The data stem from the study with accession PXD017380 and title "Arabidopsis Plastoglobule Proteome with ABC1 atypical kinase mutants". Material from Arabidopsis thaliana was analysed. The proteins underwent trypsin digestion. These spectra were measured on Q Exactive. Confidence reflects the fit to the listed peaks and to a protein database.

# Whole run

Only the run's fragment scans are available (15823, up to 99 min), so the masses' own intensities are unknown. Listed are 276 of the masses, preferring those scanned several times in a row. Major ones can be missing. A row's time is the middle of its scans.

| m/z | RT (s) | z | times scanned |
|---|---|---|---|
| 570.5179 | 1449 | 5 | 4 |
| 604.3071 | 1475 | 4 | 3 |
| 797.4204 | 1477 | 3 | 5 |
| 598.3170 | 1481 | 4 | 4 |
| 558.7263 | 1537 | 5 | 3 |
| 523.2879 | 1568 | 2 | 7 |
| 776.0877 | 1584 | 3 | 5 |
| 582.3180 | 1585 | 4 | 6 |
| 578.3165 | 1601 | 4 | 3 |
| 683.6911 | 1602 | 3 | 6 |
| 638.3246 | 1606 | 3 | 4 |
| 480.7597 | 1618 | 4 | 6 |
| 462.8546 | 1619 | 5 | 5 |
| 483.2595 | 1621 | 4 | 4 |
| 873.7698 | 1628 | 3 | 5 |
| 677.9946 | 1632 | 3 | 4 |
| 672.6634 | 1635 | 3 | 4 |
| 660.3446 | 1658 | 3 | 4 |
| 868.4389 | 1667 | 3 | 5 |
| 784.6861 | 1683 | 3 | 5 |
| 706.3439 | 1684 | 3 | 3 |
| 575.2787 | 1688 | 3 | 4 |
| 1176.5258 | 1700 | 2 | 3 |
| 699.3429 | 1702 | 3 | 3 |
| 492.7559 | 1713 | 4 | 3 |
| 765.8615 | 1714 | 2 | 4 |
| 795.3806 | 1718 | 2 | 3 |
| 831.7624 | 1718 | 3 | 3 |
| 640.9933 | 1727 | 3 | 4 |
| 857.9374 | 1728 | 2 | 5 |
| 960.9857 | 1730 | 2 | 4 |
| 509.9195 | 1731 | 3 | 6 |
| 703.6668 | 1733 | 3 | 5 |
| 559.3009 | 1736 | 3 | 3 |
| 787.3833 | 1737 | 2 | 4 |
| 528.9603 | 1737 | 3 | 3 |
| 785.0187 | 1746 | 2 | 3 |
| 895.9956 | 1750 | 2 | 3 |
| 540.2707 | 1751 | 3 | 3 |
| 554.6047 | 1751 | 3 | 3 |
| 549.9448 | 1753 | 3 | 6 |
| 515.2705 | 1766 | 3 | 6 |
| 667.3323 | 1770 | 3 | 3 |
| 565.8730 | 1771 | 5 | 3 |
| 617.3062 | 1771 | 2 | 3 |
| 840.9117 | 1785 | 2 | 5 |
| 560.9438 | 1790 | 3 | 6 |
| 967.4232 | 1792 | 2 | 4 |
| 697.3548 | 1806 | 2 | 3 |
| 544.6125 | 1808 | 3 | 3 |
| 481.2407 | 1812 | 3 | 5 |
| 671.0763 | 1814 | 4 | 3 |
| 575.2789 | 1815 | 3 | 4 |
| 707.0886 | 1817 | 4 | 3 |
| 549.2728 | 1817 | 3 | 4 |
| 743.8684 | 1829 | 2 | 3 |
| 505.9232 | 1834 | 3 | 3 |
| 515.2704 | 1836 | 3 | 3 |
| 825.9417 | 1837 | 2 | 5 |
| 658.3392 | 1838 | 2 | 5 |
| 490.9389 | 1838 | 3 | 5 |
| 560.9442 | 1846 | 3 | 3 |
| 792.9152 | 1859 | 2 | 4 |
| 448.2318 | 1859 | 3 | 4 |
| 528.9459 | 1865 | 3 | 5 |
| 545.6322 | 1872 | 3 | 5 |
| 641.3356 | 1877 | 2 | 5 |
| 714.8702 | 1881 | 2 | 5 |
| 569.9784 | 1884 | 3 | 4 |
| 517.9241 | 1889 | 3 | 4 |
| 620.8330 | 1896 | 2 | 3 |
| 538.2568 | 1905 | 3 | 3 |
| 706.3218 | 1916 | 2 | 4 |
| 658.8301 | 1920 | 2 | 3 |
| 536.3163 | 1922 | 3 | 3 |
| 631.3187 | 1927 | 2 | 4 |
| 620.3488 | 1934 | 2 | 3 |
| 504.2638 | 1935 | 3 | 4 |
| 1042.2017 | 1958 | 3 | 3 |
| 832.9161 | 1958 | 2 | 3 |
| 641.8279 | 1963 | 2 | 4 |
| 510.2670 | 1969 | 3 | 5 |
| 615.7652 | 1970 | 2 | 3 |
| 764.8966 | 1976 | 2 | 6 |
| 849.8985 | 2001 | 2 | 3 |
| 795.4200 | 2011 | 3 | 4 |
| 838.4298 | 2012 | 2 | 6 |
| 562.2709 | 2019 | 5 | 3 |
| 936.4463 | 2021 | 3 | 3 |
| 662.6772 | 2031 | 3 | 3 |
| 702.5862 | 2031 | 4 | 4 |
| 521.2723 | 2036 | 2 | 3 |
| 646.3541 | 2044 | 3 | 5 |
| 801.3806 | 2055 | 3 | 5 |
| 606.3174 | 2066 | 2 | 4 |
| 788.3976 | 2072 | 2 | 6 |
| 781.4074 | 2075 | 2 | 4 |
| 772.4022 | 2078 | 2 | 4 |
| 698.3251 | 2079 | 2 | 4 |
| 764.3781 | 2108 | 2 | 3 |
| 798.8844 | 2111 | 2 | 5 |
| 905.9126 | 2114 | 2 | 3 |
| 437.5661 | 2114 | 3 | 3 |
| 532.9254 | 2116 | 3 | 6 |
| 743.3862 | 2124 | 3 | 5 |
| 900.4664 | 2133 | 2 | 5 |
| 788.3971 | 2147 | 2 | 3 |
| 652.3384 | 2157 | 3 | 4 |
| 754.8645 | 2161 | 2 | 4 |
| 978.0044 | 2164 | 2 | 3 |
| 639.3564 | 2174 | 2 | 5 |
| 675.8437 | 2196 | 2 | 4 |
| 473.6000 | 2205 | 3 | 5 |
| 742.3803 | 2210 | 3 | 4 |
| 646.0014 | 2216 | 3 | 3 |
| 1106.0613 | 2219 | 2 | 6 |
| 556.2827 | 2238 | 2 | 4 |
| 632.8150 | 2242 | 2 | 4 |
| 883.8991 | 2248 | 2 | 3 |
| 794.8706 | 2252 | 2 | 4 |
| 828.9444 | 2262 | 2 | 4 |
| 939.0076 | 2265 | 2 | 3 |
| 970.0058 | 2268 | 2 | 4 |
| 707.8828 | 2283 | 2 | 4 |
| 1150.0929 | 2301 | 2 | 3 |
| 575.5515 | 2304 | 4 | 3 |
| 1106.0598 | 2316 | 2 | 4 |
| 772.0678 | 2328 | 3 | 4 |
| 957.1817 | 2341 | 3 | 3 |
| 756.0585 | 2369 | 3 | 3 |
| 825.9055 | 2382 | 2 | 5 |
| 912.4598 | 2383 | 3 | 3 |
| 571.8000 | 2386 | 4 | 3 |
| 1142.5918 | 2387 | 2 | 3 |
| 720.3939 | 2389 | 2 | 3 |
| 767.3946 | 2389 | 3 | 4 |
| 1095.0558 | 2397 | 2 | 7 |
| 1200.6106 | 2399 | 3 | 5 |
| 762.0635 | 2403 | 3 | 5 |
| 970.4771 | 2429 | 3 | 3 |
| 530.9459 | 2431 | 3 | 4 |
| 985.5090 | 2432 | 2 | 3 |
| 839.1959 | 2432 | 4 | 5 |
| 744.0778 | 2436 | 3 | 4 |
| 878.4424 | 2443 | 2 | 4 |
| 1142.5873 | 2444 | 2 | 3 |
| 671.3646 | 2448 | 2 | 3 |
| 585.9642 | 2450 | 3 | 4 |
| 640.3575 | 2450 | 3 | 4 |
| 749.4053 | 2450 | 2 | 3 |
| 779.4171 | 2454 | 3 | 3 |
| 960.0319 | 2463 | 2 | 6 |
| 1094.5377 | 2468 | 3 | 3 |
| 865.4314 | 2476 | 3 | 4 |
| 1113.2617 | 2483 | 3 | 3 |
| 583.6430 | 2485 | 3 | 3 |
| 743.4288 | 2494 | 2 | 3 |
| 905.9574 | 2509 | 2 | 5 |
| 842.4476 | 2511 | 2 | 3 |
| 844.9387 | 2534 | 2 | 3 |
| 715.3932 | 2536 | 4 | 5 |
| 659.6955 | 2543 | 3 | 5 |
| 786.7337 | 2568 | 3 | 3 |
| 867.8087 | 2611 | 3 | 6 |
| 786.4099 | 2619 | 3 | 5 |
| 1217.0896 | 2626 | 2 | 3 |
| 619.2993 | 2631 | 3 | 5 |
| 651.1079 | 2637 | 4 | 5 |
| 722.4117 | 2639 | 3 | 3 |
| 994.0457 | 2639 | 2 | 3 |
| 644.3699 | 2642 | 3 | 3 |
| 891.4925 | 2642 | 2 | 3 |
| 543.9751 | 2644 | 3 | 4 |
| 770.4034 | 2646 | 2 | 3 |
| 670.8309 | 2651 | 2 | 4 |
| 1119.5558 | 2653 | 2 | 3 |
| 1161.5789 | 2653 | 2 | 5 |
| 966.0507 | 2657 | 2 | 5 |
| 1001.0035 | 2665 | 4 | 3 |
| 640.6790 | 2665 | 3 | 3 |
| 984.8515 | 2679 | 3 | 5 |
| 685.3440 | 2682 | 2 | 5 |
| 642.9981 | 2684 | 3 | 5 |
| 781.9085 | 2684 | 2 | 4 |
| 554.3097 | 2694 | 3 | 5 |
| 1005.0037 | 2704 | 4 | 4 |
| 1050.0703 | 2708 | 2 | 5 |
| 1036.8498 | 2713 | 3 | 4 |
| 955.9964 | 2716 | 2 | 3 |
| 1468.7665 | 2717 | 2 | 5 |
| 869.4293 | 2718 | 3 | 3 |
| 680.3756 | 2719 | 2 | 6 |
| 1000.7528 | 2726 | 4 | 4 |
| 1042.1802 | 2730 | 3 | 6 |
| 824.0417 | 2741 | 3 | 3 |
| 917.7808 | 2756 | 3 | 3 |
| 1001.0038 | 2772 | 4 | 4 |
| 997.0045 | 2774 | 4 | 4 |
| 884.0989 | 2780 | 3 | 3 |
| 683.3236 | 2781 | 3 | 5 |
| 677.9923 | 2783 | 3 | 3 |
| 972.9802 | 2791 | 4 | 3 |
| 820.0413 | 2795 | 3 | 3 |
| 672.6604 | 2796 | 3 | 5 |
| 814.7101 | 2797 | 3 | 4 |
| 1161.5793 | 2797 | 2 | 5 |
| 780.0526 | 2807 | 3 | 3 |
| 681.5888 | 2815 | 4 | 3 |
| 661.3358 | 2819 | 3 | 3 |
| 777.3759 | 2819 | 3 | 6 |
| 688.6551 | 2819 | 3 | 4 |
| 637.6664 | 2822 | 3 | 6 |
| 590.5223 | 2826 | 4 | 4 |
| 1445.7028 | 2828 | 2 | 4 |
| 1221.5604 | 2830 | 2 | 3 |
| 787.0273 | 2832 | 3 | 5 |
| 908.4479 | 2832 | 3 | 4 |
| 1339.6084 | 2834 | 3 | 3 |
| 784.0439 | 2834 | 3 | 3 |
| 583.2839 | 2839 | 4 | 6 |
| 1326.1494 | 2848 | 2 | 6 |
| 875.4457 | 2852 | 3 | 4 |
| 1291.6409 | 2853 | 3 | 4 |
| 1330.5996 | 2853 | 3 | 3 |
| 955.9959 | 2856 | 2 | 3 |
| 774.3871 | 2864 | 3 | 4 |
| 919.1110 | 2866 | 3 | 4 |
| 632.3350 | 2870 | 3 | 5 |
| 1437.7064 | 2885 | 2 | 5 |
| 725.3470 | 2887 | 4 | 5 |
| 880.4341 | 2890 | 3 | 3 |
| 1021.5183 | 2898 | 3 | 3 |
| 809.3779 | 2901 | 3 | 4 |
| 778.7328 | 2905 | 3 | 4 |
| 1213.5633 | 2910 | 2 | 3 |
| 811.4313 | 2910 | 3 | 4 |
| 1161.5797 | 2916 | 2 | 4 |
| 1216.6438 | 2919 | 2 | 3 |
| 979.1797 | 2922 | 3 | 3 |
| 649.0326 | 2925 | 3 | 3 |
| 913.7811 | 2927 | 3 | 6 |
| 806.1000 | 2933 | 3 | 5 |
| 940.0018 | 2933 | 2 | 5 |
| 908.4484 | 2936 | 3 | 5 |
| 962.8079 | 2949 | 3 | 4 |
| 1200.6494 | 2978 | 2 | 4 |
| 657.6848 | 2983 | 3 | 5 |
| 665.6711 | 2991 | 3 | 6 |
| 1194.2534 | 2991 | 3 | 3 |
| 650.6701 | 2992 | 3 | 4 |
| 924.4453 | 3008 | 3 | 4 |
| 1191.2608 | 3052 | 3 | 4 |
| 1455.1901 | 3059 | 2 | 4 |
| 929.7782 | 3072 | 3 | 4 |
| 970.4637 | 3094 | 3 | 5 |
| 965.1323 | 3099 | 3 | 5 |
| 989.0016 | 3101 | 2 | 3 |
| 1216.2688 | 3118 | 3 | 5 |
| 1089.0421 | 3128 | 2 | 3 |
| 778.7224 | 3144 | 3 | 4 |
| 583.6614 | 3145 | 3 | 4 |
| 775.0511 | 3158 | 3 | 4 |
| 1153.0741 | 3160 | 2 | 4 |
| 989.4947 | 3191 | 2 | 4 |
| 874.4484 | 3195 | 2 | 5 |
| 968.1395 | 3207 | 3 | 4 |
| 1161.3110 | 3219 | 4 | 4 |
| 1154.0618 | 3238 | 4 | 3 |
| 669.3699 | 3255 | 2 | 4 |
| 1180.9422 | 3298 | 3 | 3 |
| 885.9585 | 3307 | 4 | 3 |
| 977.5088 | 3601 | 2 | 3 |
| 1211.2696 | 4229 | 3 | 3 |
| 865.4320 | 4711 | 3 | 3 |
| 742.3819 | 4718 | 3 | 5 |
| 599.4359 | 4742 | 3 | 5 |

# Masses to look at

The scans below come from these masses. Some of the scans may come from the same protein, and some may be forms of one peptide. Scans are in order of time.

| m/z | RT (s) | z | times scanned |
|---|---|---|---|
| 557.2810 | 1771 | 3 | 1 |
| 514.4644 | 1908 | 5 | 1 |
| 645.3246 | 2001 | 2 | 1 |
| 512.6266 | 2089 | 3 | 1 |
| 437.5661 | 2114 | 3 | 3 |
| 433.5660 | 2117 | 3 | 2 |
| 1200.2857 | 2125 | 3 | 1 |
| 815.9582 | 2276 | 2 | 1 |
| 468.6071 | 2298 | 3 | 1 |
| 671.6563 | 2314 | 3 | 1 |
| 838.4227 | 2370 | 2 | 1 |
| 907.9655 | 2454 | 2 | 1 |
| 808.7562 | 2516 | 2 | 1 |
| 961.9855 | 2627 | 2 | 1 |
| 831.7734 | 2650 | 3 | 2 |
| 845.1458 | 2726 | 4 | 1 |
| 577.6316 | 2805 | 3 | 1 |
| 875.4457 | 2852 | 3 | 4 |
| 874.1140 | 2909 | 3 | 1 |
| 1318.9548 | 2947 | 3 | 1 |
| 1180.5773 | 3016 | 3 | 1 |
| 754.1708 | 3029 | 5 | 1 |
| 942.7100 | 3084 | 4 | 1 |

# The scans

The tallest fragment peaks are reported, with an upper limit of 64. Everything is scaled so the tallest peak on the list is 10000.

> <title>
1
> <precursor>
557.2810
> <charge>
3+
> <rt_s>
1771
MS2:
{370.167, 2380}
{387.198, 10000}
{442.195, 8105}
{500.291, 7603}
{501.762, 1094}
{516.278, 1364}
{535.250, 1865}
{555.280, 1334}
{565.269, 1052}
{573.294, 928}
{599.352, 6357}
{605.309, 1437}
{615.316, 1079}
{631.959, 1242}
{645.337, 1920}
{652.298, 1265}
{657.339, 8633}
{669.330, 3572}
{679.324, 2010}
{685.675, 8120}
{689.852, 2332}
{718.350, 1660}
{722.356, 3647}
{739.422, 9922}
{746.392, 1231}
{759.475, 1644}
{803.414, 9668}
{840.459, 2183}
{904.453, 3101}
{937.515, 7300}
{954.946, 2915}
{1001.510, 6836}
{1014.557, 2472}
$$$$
Proposed sequence: VQPTENPTGM[Oxidation]VLPDR
Match probability: 99%
Also possible: none
Annotation:
* 370.167 = y3-NH3+
* 387.198 = y3+
* 442.195 = int. PTEN
* 500.291 = y4+
* 555.280 = b5+
* 599.352 = y5+
* 615.316 = int. PTGM[Oxidation]VL
* 652.298 = b6-NH3+
* 669.330 = b6+
* 746.392 = y6+
* 803.414 = y7+
* 840.459 = y8-CH4SO+
* 904.453 = y8+
* 937.515 = y9-CH4SO+
* 1001.510 = y9+

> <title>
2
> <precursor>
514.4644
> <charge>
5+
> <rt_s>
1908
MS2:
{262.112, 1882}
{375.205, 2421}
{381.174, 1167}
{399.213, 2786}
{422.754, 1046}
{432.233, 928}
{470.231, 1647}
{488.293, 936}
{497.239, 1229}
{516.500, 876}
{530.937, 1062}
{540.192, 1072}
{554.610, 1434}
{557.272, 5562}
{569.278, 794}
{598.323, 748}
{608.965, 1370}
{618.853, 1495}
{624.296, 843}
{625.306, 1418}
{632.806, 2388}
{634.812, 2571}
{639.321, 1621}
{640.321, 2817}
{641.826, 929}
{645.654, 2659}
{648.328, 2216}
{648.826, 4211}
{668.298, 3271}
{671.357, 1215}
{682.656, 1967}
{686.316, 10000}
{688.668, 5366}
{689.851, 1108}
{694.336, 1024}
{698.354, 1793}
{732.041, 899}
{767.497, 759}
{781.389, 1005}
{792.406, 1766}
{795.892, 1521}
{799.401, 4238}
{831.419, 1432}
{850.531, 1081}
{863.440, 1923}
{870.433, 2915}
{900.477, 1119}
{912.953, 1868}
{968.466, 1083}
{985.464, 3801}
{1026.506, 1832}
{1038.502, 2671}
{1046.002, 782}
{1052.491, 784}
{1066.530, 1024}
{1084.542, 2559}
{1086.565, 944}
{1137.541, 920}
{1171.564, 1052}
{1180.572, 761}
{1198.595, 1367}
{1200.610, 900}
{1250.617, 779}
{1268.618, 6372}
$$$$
Proposed sequence: NFLIQQYAGHKPSVDAIESAHDK
Match probability: 99%
Also possible: none
Annotation:
* 375.205 = b3+
* 470.231 = y4+
* 488.293 = b4+
* 530.937 = y15+++
* 554.610 = y16+++
* 557.272 = y5+
* 608.965 = y17+++
* 634.812 = y12++
* 668.298 = y6-H2O+
* 671.357 = b18+++
* 686.316 = y6+
* 689.851 = y13-H2O++
* 694.336 = y19+++
* 732.041 = y20+++
* 781.389 = y7-H2O+
* 795.892 = y15++
* 799.401 = y7+
* 831.419 = y16++
* 870.433 = y8+
* 912.953 = y17++
* 968.466 = y18-NH3++
* 985.464 = y9+
* 1066.530 = y10-H2O+
* 1084.542 = y10+
* 1171.564 = y11+
* 1250.617 = y12-H2O+
* 1268.618 = y12+

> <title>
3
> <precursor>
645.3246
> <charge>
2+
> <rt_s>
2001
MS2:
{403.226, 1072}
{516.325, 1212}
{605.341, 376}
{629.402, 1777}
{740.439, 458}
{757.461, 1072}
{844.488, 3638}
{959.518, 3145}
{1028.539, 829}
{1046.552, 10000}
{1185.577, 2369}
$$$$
Proposed sequence: NESDSQLLDIR
Match probability: 99%
Also possible: none
Annotation:
* 403.226 = y3+
* 629.402 = y5+
* 740.439 = y6-NH3+
* 757.461 = y6+
* 844.488 = y7+
* 959.518 = y8+
* 1028.539 = y9-H2O+
* 1046.552 = y9+

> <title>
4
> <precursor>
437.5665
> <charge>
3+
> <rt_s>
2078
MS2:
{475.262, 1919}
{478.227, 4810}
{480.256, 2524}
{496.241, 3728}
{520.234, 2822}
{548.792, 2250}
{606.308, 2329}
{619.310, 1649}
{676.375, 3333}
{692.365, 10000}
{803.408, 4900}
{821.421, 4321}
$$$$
Proposed sequence: VDFKEP[Oxidation]VWFK
Match probability: 45%
Also possible: VDFKEPVW[Oxidation]FK (25%)
The fragments leave the site open.
Annotation, taking the likeliest candidate:
* 475.262 = y7++
* 480.256 = y3+
* 548.792 = y8++
* 606.308 = y9++
* 619.310 = b5+
* 692.365 = y5+
* 803.408 = y6-H2O+
* 821.421 = y6+

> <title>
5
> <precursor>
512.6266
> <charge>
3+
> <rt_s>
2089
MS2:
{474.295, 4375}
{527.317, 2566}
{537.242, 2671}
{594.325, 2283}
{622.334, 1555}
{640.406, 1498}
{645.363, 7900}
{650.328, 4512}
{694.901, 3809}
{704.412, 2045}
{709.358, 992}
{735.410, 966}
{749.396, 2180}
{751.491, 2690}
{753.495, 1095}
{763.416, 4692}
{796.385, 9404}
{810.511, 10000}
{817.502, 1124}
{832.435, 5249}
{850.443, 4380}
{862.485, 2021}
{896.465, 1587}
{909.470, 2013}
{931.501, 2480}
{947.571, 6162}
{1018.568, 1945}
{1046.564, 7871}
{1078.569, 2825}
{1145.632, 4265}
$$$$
Proposed sequence: FVNDLHGLISPVPK
Match probability: 99%
Also possible: none
Annotation:
* 527.317 = y5+
* 640.406 = y6+
* 645.363 = y12++
* 694.901 = y13++
* 753.495 = y7+
* 810.511 = y8+
* 896.465 = b8+
* 947.571 = y9+
* 1078.569 = b10-H2O+

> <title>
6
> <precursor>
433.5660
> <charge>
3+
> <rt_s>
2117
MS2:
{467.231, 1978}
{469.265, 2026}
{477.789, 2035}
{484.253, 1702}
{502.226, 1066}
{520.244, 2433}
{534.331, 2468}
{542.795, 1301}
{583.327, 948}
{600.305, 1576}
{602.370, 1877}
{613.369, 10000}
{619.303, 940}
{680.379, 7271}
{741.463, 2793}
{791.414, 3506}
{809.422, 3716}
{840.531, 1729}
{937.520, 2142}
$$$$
Proposed sequence: VDFKEPVW[Trp->Kynurenin]FK
Match probability: 90%
Also possible: none
Annotation:
* 467.231 = y3-NH3+
* 469.265 = y7++
* 484.253 = y3+
* 520.244 = int. DFKE
* 542.795 = y8++
* 583.327 = y4+
* 600.305 = y9++
* 619.303 = b5+
* 680.379 = y5+
* 791.414 = y6-H2O+
* 809.422 = y6+
* 937.520 = y7+

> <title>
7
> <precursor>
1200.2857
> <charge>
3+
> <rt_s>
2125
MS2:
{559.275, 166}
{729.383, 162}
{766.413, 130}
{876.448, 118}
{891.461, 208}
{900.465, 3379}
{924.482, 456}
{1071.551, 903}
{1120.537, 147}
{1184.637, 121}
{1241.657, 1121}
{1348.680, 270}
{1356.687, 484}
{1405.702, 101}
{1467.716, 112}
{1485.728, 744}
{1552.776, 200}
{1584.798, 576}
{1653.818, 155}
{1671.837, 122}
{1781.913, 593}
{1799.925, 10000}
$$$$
Proposed sequence: SENASSSDAVVISQEITEKKPVEIREVESNAPR
Match probability: 55%
Also possible: none
Annotation:
* 1405.702 = b26-NH3++
* 1799.925 = precursor++

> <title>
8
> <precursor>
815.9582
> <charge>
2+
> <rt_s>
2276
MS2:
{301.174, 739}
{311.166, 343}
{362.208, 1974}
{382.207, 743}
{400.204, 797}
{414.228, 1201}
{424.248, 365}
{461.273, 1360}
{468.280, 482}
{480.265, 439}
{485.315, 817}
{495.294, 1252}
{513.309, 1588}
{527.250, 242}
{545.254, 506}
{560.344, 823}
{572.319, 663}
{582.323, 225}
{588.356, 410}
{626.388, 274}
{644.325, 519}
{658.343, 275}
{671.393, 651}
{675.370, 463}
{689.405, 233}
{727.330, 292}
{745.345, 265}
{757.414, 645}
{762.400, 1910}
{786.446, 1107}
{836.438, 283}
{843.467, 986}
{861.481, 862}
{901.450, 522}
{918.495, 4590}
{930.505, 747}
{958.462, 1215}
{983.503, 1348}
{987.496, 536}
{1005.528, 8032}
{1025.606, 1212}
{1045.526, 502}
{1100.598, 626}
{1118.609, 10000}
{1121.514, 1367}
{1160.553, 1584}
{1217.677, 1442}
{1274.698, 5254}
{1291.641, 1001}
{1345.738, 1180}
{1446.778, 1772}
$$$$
Proposed sequence: AITAGVLSGVSDVVSQK
Match probability: 99%
Also possible: none
Annotation:
* 362.208 = y3+
* 461.273 = y4+
* 495.294 = b6-H2O+
* 513.309 = b6+
* 560.344 = y5+
* 626.388 = b7+
* 658.343 = y6-NH3+
* 675.370 = y6+
* 762.400 = y7+
* 843.467 = y8-H2O+
* 861.481 = y8+
* 918.495 = y9+
* 1005.528 = y10+
* 1100.598 = y11-H2O+
* 1118.609 = y11+
* 1217.677 = y12+
* 1274.698 = y13+
* 1345.738 = y14+
* 1446.778 = y15+

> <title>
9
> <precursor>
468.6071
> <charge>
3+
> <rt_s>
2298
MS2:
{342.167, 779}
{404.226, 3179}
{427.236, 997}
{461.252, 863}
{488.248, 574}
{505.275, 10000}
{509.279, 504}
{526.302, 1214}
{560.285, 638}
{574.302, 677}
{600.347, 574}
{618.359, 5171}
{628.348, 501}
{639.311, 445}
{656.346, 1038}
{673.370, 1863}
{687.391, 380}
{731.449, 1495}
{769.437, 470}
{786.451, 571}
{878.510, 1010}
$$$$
Proposed sequence: VNQAIFLLTTGAR
Match probability: 45%
Also possible: VNQAIFLITTGAR (45%)
The sequence fits with Ile and with Leu.
Annotation, taking the likeliest candidate:
* 404.226 = y4+
* 488.248 = y5-NH3+
* 505.275 = y5+
* 509.279 = b5-NH3+
* 526.302 = b5+
* 600.347 = y6-H2O+
* 618.359 = y6+
* 656.346 = b6-NH3+
* 673.370 = b6+
* 731.449 = y7+
* 769.437 = b7-NH3+
* 786.451 = b7+
* 878.510 = y8+

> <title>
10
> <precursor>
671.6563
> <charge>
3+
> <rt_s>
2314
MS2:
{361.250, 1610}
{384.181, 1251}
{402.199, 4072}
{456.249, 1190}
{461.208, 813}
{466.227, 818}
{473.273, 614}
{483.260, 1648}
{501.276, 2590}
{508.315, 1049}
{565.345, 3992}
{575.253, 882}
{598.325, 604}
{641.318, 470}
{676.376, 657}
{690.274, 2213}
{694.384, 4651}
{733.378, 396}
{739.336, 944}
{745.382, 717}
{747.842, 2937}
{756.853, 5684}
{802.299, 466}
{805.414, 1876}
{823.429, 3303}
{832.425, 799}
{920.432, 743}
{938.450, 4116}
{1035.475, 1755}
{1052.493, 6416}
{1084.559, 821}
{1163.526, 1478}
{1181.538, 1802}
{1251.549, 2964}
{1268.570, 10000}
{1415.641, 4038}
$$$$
Proposed sequence: SSVQVPFSENDEEGFLTK
Match probability: 99%
Also possible: none
Annotation:
* 361.250 = y3+
* 384.181 = b4-H2O+
* 402.199 = b4+
* 461.208 = y8-NH3++
* 473.273 = a5+
* 483.260 = b5-H2O+
* 501.276 = b5+
* 508.315 = y4+
* 565.345 = y5+
* 575.253 = int. PFSEN
* 598.325 = b6+
* 676.376 = y6-H2O+
* 690.274 = int. PFSEND
* 694.384 = y6+
* 745.382 = b7+
* 747.842 = y13-H2O++
* 756.853 = y13++
* 805.414 = y7-H2O+
* 823.429 = y7+
* 832.425 = b8+
* 920.432 = y8-H2O+
* 938.450 = y8+
* 1035.475 = y9-NH3+
* 1052.493 = y9+
* 1163.526 = y10-H2O+
* 1181.538 = y10+
* 1251.549 = y11-NH3+
* 1268.570 = y11+
* 1415.641 = y12+

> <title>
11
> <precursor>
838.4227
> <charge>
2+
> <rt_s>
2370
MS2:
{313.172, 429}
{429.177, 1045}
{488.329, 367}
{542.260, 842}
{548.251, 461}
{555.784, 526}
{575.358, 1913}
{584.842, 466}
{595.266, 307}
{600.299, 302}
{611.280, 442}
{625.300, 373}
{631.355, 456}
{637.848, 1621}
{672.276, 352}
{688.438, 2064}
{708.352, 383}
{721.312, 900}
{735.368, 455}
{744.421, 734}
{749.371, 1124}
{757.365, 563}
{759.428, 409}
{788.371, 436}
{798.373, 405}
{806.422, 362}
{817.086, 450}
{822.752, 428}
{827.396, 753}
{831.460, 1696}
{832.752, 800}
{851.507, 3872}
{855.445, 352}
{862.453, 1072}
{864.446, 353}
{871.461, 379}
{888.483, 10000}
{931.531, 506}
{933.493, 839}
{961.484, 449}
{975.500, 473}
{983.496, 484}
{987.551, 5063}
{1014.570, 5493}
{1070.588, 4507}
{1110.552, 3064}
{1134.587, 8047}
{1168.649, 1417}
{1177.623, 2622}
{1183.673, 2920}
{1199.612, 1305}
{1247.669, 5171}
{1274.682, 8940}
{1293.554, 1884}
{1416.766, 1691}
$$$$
Proposed sequence: GDQQIM[Oxidation]VGSLEDVLR
Match probability: 90%
Also possible: none
Annotation:
* 429.177 = b4+
* 542.260 = b5+
* 625.300 = b6-CH4SO+
* 744.421 = y6+
* 788.371 = b7+
* 806.422 = precursor-CH4SO++
* 831.460 = y7+
* 871.461 = y8-NH3+
* 888.483 = y8+
* 987.551 = y9+
* 1070.588 = y10-CH4SO+
* 1110.552 = b11-CH4SO+
* 1134.587 = y10+
* 1183.673 = y11-CH4SO+
* 1247.669 = y11+

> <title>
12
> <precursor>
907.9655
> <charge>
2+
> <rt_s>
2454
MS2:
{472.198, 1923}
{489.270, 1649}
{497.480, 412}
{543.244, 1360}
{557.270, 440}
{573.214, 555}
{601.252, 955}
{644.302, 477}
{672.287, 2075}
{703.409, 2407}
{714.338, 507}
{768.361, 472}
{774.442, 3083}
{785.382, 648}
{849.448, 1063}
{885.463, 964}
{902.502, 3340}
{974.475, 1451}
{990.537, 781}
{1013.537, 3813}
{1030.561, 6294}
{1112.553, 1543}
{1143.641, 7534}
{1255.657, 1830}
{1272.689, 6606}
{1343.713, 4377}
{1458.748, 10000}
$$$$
Proposed sequence: AADVDAEIQQALTNEVK
Match probability: 99%
Also possible: none
Annotation:
* 489.270 = y4+
* 543.244 = b6+
* 672.287 = b7+
* 703.409 = y6+
* 774.442 = y7+
* 785.382 = b8+
* 885.463 = y8-NH3+
* 902.502 = y8+
* 1013.537 = y9-NH3+
* 1030.561 = y9+
* 1143.641 = y10+
* 1255.657 = y11-NH3+
* 1272.689 = y11+
* 1343.713 = y12+
* 1458.748 = y13+

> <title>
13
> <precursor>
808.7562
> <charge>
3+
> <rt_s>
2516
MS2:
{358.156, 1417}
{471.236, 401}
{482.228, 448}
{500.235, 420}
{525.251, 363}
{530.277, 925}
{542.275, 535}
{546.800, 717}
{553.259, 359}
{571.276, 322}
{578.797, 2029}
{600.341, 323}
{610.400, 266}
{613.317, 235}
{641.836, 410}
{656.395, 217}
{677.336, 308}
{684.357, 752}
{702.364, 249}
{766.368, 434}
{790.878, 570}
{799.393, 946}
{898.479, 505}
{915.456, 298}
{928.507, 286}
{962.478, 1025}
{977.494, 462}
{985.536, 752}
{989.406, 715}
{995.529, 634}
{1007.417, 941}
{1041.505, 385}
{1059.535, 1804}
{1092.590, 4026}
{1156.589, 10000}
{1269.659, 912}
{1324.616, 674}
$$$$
Proposed sequence: NGWLAIQEELLPPPVHM[Oxidation]YTAK isolated at M+1
Match probability: 75%
Also possible: NGWLAIQEELLPPPVH[Oxidation]MYTAK isolated at M+1 (10%)
The fragments leave the site open.
Annotation, taking the likeliest candidate:
* 358.156 = b3+
* 471.236 = b4+
* 500.235 = int. IQEE
* 525.251 = b5-NH3+
* 530.277 = y9++
* 542.275 = b5+
* 546.800 = y10-CH4SO++
* 578.797 = y10++
* 702.364 = y6-CH4SO+
* 766.368 = y6+
* 898.479 = y8-CH4SO+
* 962.478 = y8+
* 1041.505 = b9+
* 1059.535 = y9+
* 1092.590 = y10-CH4SO+
* 1156.589 = y10+
* 1269.659 = y11+

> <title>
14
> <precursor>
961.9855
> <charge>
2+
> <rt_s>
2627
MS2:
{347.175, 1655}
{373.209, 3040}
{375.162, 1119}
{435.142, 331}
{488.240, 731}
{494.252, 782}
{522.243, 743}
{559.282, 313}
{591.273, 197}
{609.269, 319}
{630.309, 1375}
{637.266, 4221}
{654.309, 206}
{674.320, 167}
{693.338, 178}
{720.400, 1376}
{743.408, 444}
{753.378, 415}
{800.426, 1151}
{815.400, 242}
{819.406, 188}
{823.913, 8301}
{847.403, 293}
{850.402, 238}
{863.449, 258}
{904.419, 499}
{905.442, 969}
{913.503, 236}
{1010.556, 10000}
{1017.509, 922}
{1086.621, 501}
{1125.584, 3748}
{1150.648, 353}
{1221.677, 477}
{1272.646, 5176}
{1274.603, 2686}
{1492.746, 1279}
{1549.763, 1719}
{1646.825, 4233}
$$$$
Proposed sequence: IYPGGYFDPLGLAADPEK
Match probability: 99%
Also possible: none
Annotation:
* 373.209 = y3+
* 488.240 = y4+
* 559.282 = y5+
* 630.309 = y6+
* 637.266 = int. PGGYFD
* 743.408 = y7+
* 800.426 = y8+
* 815.400 = y16-NH3++
* 823.913 = y16++
* 905.442 = y17++
* 913.503 = y9+
* 1010.556 = y10+
* 1125.584 = y11+
* 1272.646 = y12+
* 1492.746 = y14+
* 1549.763 = y15+
* 1646.825 = y16+

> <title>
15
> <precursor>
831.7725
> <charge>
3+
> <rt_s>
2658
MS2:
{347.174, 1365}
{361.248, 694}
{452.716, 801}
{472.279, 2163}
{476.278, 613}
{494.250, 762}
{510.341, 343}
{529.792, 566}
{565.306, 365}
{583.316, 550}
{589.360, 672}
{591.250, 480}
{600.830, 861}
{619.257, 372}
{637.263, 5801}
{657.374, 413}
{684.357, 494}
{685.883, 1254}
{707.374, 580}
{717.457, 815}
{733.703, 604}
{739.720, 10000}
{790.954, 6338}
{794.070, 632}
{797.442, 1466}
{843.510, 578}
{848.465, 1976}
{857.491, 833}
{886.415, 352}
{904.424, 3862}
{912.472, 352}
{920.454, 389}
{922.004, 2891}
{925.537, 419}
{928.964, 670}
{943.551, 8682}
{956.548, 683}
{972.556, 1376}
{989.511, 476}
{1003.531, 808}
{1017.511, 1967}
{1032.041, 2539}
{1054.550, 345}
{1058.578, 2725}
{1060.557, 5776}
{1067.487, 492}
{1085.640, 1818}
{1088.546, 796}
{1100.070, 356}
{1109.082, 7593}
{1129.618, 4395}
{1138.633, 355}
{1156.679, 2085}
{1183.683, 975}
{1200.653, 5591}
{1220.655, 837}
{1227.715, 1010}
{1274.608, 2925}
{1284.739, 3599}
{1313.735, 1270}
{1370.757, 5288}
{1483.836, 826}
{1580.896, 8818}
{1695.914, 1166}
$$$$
Relative to scan 14, the neutral mass is about 570.34 Da heavier. Shifted by that mass: that scan's y3+ to 943.551 (y8+ here), y4+ to 1058.578 (y9+ here), y5+ to 1129.618 (y10+ here), y6+ to 1200.653 (y11+ here), y7+ to 1313.735 (y12+ here).
Proposed sequence: IYPGGYFDPLGLAADPEKLDTLK
Match probability: 99%
Also possible: none
Annotation:
* 361.248 = y3+
* 472.279 = y8++
* 476.278 = y4+
* 529.792 = y9++
* 565.306 = y10++
* 589.360 = y5+
* 600.830 = y11++
* 637.263 = int. PGGYFD
* 657.374 = y12++
* 684.357 = int. PEKLDT
* 685.883 = y13++
* 707.374 = y20+++
* 717.457 = y6+
* 739.720 = y21+++
* 790.954 = y15++
* 848.465 = y16++
* 922.004 = y17++
* 925.537 = y8-H2O+
* 943.551 = y8+
* 1003.531 = y18++
* 1032.041 = y19++
* 1058.578 = y9+
* 1060.557 = y20++
* 1100.070 = y21-H2O++
* 1109.082 = y21++
* 1129.618 = y10+
* 1200.653 = y11+
* 1313.735 = y12+
* 1370.757 = y13+
* 1483.836 = y14+
* 1580.896 = y15+
* 1695.914 = y16+
Probably co-isolated: YGGVGAAIEYAVLHLK/2 at m/z 830.96, with y4+ 510.341, y7+ 843.510, y8+ 972.556, y9+ 1085.640, y10+ 1156.679, y11+ 1227.715, y12+ 1284.739

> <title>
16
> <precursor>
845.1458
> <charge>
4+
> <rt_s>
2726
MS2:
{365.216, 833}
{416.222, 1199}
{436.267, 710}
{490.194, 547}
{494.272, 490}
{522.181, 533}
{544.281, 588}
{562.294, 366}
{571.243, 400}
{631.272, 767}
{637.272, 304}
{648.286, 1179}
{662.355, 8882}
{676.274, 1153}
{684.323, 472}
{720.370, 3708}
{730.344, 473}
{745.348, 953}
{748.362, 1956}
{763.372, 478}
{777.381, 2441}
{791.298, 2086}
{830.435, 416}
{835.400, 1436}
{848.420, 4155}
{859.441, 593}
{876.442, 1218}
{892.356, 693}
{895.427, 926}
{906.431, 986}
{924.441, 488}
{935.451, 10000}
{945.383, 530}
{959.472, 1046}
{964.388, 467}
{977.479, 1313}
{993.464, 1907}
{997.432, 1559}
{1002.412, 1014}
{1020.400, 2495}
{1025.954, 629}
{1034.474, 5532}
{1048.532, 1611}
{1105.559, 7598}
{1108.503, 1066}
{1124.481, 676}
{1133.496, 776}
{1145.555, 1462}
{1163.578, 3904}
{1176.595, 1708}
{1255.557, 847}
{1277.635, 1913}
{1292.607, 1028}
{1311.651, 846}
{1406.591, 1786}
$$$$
Proposed sequence: SVQTPSYLTGEFPGDYGWDTAGLSADPEAFAK
Match probability: 90%
Also possible: none
Annotation:
* 365.216 = y3+
* 490.194 = int. PGDYG
* 544.281 = y11-H2O++
* 662.355 = y6+
* 676.274 = int. PGDYGW
* 745.348 = b7-H2O+
* 763.372 = b7+
* 777.381 = y7+
* 848.420 = y8+
* 876.442 = b8+
* 935.451 = y9+
* 959.472 = b9-H2O+
* 1025.954 = y20-NH3++
* 1034.474 = y20++
* 1048.532 = y10+
* 1105.559 = y11+
* 1145.555 = b11-H2O+
* 1163.578 = b11+
* 1176.595 = y12+
* 1277.635 = y13+
* 1292.607 = b12-H2O+

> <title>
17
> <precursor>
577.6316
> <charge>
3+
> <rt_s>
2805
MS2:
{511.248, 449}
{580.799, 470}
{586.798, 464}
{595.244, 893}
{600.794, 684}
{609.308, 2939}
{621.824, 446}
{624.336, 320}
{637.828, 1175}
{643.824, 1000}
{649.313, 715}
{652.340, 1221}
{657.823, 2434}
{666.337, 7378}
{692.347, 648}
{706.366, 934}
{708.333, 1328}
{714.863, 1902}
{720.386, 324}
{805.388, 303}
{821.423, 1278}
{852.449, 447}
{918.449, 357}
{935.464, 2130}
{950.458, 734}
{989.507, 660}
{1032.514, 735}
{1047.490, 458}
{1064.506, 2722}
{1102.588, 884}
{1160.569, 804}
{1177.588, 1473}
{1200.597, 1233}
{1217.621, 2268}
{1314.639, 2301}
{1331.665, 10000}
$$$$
Proposed sequence: GPLENLLDHLDNPVAN
Match probability: 99%
Also possible: none
Annotation:
* 511.248 = b5+
* 600.794 = b11-NH3++
* 609.308 = b11++
* 624.336 = b6+
* 657.823 = b12-NH3++
* 666.337 = b12++
* 714.863 = b13++
* 720.386 = b7-NH3+
* 852.449 = b8+
* 989.507 = b9+
* 1102.588 = b10+
* 1200.597 = b11-NH3+
* 1217.621 = b11+
* 1314.639 = b12-NH3+
* 1331.665 = b12+

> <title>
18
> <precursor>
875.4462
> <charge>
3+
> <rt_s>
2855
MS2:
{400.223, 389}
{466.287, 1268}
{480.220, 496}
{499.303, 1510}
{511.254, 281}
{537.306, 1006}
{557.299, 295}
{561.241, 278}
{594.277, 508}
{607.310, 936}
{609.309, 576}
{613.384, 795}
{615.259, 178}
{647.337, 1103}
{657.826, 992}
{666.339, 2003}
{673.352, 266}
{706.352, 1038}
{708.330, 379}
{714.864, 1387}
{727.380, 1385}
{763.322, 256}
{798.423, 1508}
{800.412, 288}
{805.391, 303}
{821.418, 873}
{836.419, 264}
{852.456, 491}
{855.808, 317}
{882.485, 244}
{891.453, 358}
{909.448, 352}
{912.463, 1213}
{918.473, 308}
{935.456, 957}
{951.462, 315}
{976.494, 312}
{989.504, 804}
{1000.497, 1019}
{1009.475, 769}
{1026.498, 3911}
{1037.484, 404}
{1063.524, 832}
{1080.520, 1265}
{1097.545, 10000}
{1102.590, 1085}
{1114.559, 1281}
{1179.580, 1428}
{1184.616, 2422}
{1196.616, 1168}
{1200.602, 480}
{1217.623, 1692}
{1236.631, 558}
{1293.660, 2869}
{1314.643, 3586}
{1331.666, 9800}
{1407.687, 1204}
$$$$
Relative to scan 17, this peptide measures about 893.44 Da heavier. Shared peaks include scan 17's b8+, b9+, b10+, b11+, b11++, b12+, b12++ and b13++.
Proposed sequence: GPLENLLDHLDNPVANNAW[Trp->Kynurenin]AFATK
Match probability: 90%
Also possible: none
Annotation:
* 480.220 = int. HLDN
* 511.254 = b5+
* 537.306 = y5+
* 607.310 = b6-NH3+
* 609.309 = b11++
* 647.337 = y12++
* 657.826 = b12-NH3++
* 666.339 = b12++
* 706.352 = b13-NH3++
* 714.864 = b13++
* 727.380 = y6+
* 798.423 = y7+
* 852.456 = b8+
* 912.463 = y8+
* 935.456 = y17-H2O++
* 989.504 = b9+
* 1009.475 = y9-NH3+
* 1026.498 = y9+
* 1080.520 = y10-NH3+
* 1097.545 = y10+
* 1102.590 = b10+
* 1114.559 = y20++
* 1179.580 = y11-NH3+
* 1196.616 = y11+
* 1200.602 = b11-NH3+
* 1217.623 = b11+
* 1293.660 = y12+
* 1314.643 = b12-NH3+
* 1331.666 = b12+
* 1407.687 = y13+

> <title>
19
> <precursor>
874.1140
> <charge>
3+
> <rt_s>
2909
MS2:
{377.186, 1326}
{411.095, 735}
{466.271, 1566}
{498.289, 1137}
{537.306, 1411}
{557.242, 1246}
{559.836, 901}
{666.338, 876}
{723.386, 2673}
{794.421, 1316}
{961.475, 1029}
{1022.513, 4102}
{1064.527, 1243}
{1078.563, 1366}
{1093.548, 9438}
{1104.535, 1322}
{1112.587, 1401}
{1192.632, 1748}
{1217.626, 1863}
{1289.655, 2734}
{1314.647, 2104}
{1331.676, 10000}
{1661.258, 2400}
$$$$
Against scan 18, the neutral mass is about 4.00 Da lighter. Recurring here: scan 18's b11+, b12+, b12++ and y5+. Shifted by that mass: scan 18's y6+ to 723.386, y7+ to 794.421, y9+ to 1022.513, y10+ to 1093.548, y11+ to 1192.632.
Proposed sequence: GPLENLLDHLDNPVANNAWAFATK
Match probability: 90%
Also possible: none
Annotation:
* 466.271 = y4+
* 537.306 = y5+
* 666.338 = b12++
* 723.386 = y6+
* 794.421 = y7+
* 1022.513 = y9+
* 1093.548 = y10+
* 1192.632 = y11+
* 1217.626 = b11+
* 1289.655 = y12+
* 1314.647 = b12-NH3+
* 1331.676 = b12+

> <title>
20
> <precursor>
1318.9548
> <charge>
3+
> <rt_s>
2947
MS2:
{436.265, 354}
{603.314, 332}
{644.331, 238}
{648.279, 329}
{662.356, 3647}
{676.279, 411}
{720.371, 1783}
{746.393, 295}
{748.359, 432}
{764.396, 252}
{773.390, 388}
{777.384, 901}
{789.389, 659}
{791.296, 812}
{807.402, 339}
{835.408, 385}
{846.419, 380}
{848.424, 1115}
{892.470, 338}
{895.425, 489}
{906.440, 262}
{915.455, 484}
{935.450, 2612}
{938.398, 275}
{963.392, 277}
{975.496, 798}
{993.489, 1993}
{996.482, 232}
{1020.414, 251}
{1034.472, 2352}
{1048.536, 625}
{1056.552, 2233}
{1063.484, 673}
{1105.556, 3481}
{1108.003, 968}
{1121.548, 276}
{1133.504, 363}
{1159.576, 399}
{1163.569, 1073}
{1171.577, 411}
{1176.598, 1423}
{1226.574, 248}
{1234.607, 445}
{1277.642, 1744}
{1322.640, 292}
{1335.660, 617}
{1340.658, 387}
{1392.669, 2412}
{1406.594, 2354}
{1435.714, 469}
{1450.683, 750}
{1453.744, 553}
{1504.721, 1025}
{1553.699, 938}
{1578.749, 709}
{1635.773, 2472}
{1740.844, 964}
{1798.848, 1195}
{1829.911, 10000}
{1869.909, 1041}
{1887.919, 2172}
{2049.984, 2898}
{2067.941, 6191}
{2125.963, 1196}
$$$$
Compared with scan 16, the neutral mass is about 577.29 Da heavier. The peaks in common include that scan's y7+, y8+, y9+, y10+, y11+, y12+, y13+ and y20++. Moved by the same mass: scan 16's b7+ to 1340.658 (b12+ here), b8+ to 1453.744 (b13+ here), b11+ to 1740.844 (b16+ here).
Proposed sequence: YLGPFSVQTPSYLTGEFPGDYGWDTAGLSADPEAFAK
Match probability: 99%
Also possible: none
Annotation:
* 662.356 = y6+
* 676.279 = int. PGDYGW
* 746.393 = b7-H2O+
* 764.396 = b7+
* 777.384 = y7+
* 848.424 = y8+
* 892.470 = b8+
* 935.450 = y9+
* 975.496 = b9-H2O+
* 1034.472 = y20++
* 1048.536 = y10+
* 1105.556 = y11+
* 1108.003 = y21++
* 1159.576 = b11-H2O+
* 1176.598 = y12+
* 1277.642 = y13+
* 1322.640 = b12-H2O+
* 1340.658 = b12+
* 1392.669 = y14+
* 1435.714 = b13-H2O+
* 1453.744 = b13+
* 1578.749 = y15+
* 1635.773 = y16+
* 1740.844 = b16+
* 1798.848 = y17+
* 1869.909 = b17-H2O+
* 1887.919 = b17+
* 2067.941 = y20+
Probably co-isolated: LTGTDVGYPGGLWFDPLGWGSGSPAK/2 at m/z 1318.15, with y7+ 603.314, b7+ 644.331, y8+ 789.389, y9+ 846.419, y11+ 1056.552, y12+ 1171.577, y14+ 1504.721

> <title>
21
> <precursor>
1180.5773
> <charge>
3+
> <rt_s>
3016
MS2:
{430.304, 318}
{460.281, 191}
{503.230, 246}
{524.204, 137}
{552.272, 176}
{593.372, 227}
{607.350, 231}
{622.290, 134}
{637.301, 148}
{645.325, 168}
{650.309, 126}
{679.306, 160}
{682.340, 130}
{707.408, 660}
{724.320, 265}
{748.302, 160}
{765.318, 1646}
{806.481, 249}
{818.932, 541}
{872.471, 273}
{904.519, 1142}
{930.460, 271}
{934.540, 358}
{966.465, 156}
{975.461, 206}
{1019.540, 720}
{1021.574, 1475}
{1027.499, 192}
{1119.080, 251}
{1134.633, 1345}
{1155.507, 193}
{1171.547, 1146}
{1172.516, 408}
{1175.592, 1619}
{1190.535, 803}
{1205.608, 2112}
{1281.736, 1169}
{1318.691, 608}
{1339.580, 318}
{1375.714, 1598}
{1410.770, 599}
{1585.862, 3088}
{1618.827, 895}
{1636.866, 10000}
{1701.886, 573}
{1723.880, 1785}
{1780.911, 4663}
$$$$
Proposed sequence: GLDGVGEGNDLYPGGQYFDPLGLADDPVTFAELK
Match probability: 90%
Also possible: none
Annotation:
* 460.281 = y4+
* 503.230 = int. PGGQY
* 607.350 = y5+
* 645.325 = int. PVTFAE
* 904.519 = y8+
* 1019.540 = y9+
* 1172.516 = b12-H2O+
* 1175.592 = y22++
* 1190.535 = b12+
* 1205.608 = y11+
* 1318.691 = y12+
* 1375.714 = y13+
* 1585.862 = y15+

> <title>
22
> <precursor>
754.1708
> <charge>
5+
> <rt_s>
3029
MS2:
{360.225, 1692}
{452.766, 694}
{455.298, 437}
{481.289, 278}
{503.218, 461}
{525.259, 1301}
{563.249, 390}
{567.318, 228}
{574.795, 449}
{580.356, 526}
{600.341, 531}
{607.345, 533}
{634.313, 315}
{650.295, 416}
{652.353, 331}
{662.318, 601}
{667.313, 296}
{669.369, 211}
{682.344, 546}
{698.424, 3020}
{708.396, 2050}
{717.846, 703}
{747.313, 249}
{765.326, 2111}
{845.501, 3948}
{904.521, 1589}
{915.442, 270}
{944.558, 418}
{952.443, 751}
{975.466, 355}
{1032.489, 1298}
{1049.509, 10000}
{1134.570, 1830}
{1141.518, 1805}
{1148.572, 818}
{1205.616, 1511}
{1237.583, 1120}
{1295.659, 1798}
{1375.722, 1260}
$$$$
Relative to scan 21, this peptide measures about 227.11 Da heavier. Shared peaks include scan 21's y5+, y8+, y11+ and y13+.
Proposed sequence: INGLDGVGEGNDLYPGGQYFDPLGLADDPVTFAELK
Match probability: 60%
Also possible: none
Annotation:
* 452.766 = y8++
* 567.318 = int. PLGLAD
* 607.345 = y5+
* 650.295 = int. PGGQYF
* 669.369 = b7+
* 708.396 = y6+
* 904.521 = y8+
* 1134.570 = y10+
* 1141.518 = b12+
* 1205.616 = y11+
* 1237.583 = b13-NH3+
* 1375.722 = y13+

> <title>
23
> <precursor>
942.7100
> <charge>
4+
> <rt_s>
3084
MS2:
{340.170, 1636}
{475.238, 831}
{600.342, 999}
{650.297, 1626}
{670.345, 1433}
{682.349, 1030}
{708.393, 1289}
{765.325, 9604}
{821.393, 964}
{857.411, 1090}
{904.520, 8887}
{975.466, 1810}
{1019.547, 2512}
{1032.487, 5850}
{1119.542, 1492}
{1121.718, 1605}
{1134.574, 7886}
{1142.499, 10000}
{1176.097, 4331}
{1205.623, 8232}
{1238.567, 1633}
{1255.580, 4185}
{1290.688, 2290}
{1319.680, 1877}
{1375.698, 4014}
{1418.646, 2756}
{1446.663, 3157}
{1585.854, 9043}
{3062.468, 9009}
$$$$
Relative to scan 21, this peptide measures about 228.10 Da heavier. The peaks in common include scan 21's y8+, y9+, y11+ and y15+. Shifted by that mass: scan 21's b12+ to 1418.646 (b14+ here).
Proposed sequence: IN[Deamidated]GLDGVGEGNDLYPGGQYFDPLGLADDPVTFAELK
Match probability: 80%
Also possible: none
Annotation:
* 650.297 = int. PGGQYF
* 670.345 = b7+
* 708.393 = y6+
* 904.520 = y8+
* 1019.547 = y9+
* 1134.574 = y10+
* 1142.499 = b12+
* 1205.623 = y11+
* 1238.567 = b13-NH3+
* 1255.580 = b13+
* 1418.646 = b14+
* 1585.854 = y15+

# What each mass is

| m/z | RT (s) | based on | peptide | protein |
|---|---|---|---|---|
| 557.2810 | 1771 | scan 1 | VQPTENPTGM[Oxidation]VLPDR | RABF2B |
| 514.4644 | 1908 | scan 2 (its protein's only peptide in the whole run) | NFLIQQYAGHKPSVDAIESAHDK | Protein CHAPERONE-LIKE PROTEIN OF POR1, chloroplastic (A0A5S9XJR6) (rests on one peptide) |
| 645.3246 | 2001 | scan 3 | NESDSQLLDIR | STR4A |
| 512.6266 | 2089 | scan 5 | FVNDLHGLISPVPK | PEX11D |
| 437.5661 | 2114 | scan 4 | VDFKEP[Oxidation]VWFK (only a guess) | LHCB3, if the peptide is right |
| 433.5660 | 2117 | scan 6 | VDFKEPVW[Trp->Kynurenin]FK | LHCB3 |
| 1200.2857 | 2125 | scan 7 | SENASSSDAVVISQEITEKKPVEIREVESNAPR (uncertain) | - |
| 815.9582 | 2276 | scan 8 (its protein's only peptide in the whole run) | AITAGVLSGVSDVVSQK | PMP22 (rests on one peptide) |
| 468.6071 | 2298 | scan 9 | VNQAIFLLTTGAR (I or L uncertain) | RPS5B (or a close relative) |
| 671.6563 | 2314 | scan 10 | SSVQVPFSENDEEGFLTK | STR4A |
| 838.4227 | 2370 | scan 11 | GDQQIM[Oxidation]VGSLEDVLR | TIC22 |
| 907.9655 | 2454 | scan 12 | AADVDAEIQQALTNEVK | RPS5B |
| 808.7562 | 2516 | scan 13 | NGWLAIQEELLPPPVHM[Oxidation]YTAK isolated at M+1 (site uncertain) | STR4A |
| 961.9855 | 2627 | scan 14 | IYPGGYFDPLGLAADPEK | LHCB4.3 |
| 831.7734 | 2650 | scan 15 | IYPGGYFDPLGLAADPEKLDTLK | LHCB4.3 |
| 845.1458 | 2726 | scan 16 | SVQTPSYLTGEFPGDYGWDTAGLSADPEAFAK | LHCB3 |
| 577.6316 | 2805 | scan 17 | GPLENLLDHLDNPVAN | LHCB3 |
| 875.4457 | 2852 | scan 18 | GPLENLLDHLDNPVANNAW[Trp->Kynurenin]AFATK | LHCB3 |
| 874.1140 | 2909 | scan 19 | GPLENLLDHLDNPVANNAWAFATK | LHCB3 |
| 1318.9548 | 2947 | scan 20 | YLGPFSVQTPSYLTGEFPGDYGWDTAGLSADPEAFAK | LHCB3 |
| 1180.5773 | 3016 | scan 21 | GLDGVGEGNDLYPGGQYFDPLGLADDPVTFAELK | LHCB3 |
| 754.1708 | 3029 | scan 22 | INGLDGVGEGNDLYPGGQYFDPLGLADDPVTFAELK (uncertain) | LHCB3, if the peptide is right |
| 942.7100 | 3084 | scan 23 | IN[Deamidated]GLDGVGEGNDLYPGGQYFDPLGLADDPVTFAELK (uncertain) | LHCB3, if the peptide is right |

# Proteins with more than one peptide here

- Scans 3, 10 and 13: 3 peptides of Rhodanese-like domain-containing protein 4A, chloroplastic (STR4A, Q56XR7). These scans cover residues 132-142, 161-178 and 227-247 of its 264 residues.
- Scans 6, 16, 17, 18, 19, 20 and 21: 6 peptides of Chlorophyll a-b binding protein 3, chloroplastic (LHCB3, Q9S7M0). These scans cover residues 55-91, 122-131, 177-210 and 237-260 of its 265 residues. Scans 4, 22 and 23 may belong here too.
- Scans 9 and 12: 2 peptides of Small ribosomal subunit protein uS7y (RPS5B, P51427). These scans cover residues 4-20 and 150-162 of its 207 residues. 1 of the peptides could also come from a close relative.
- Scans 14 and 15: 2 peptides of Chlorophyll a-b binding protein CP29.3, chloroplastic (LHCB4.3, Q9S7W1). These scans cover residues 217-239 of its 276 residues.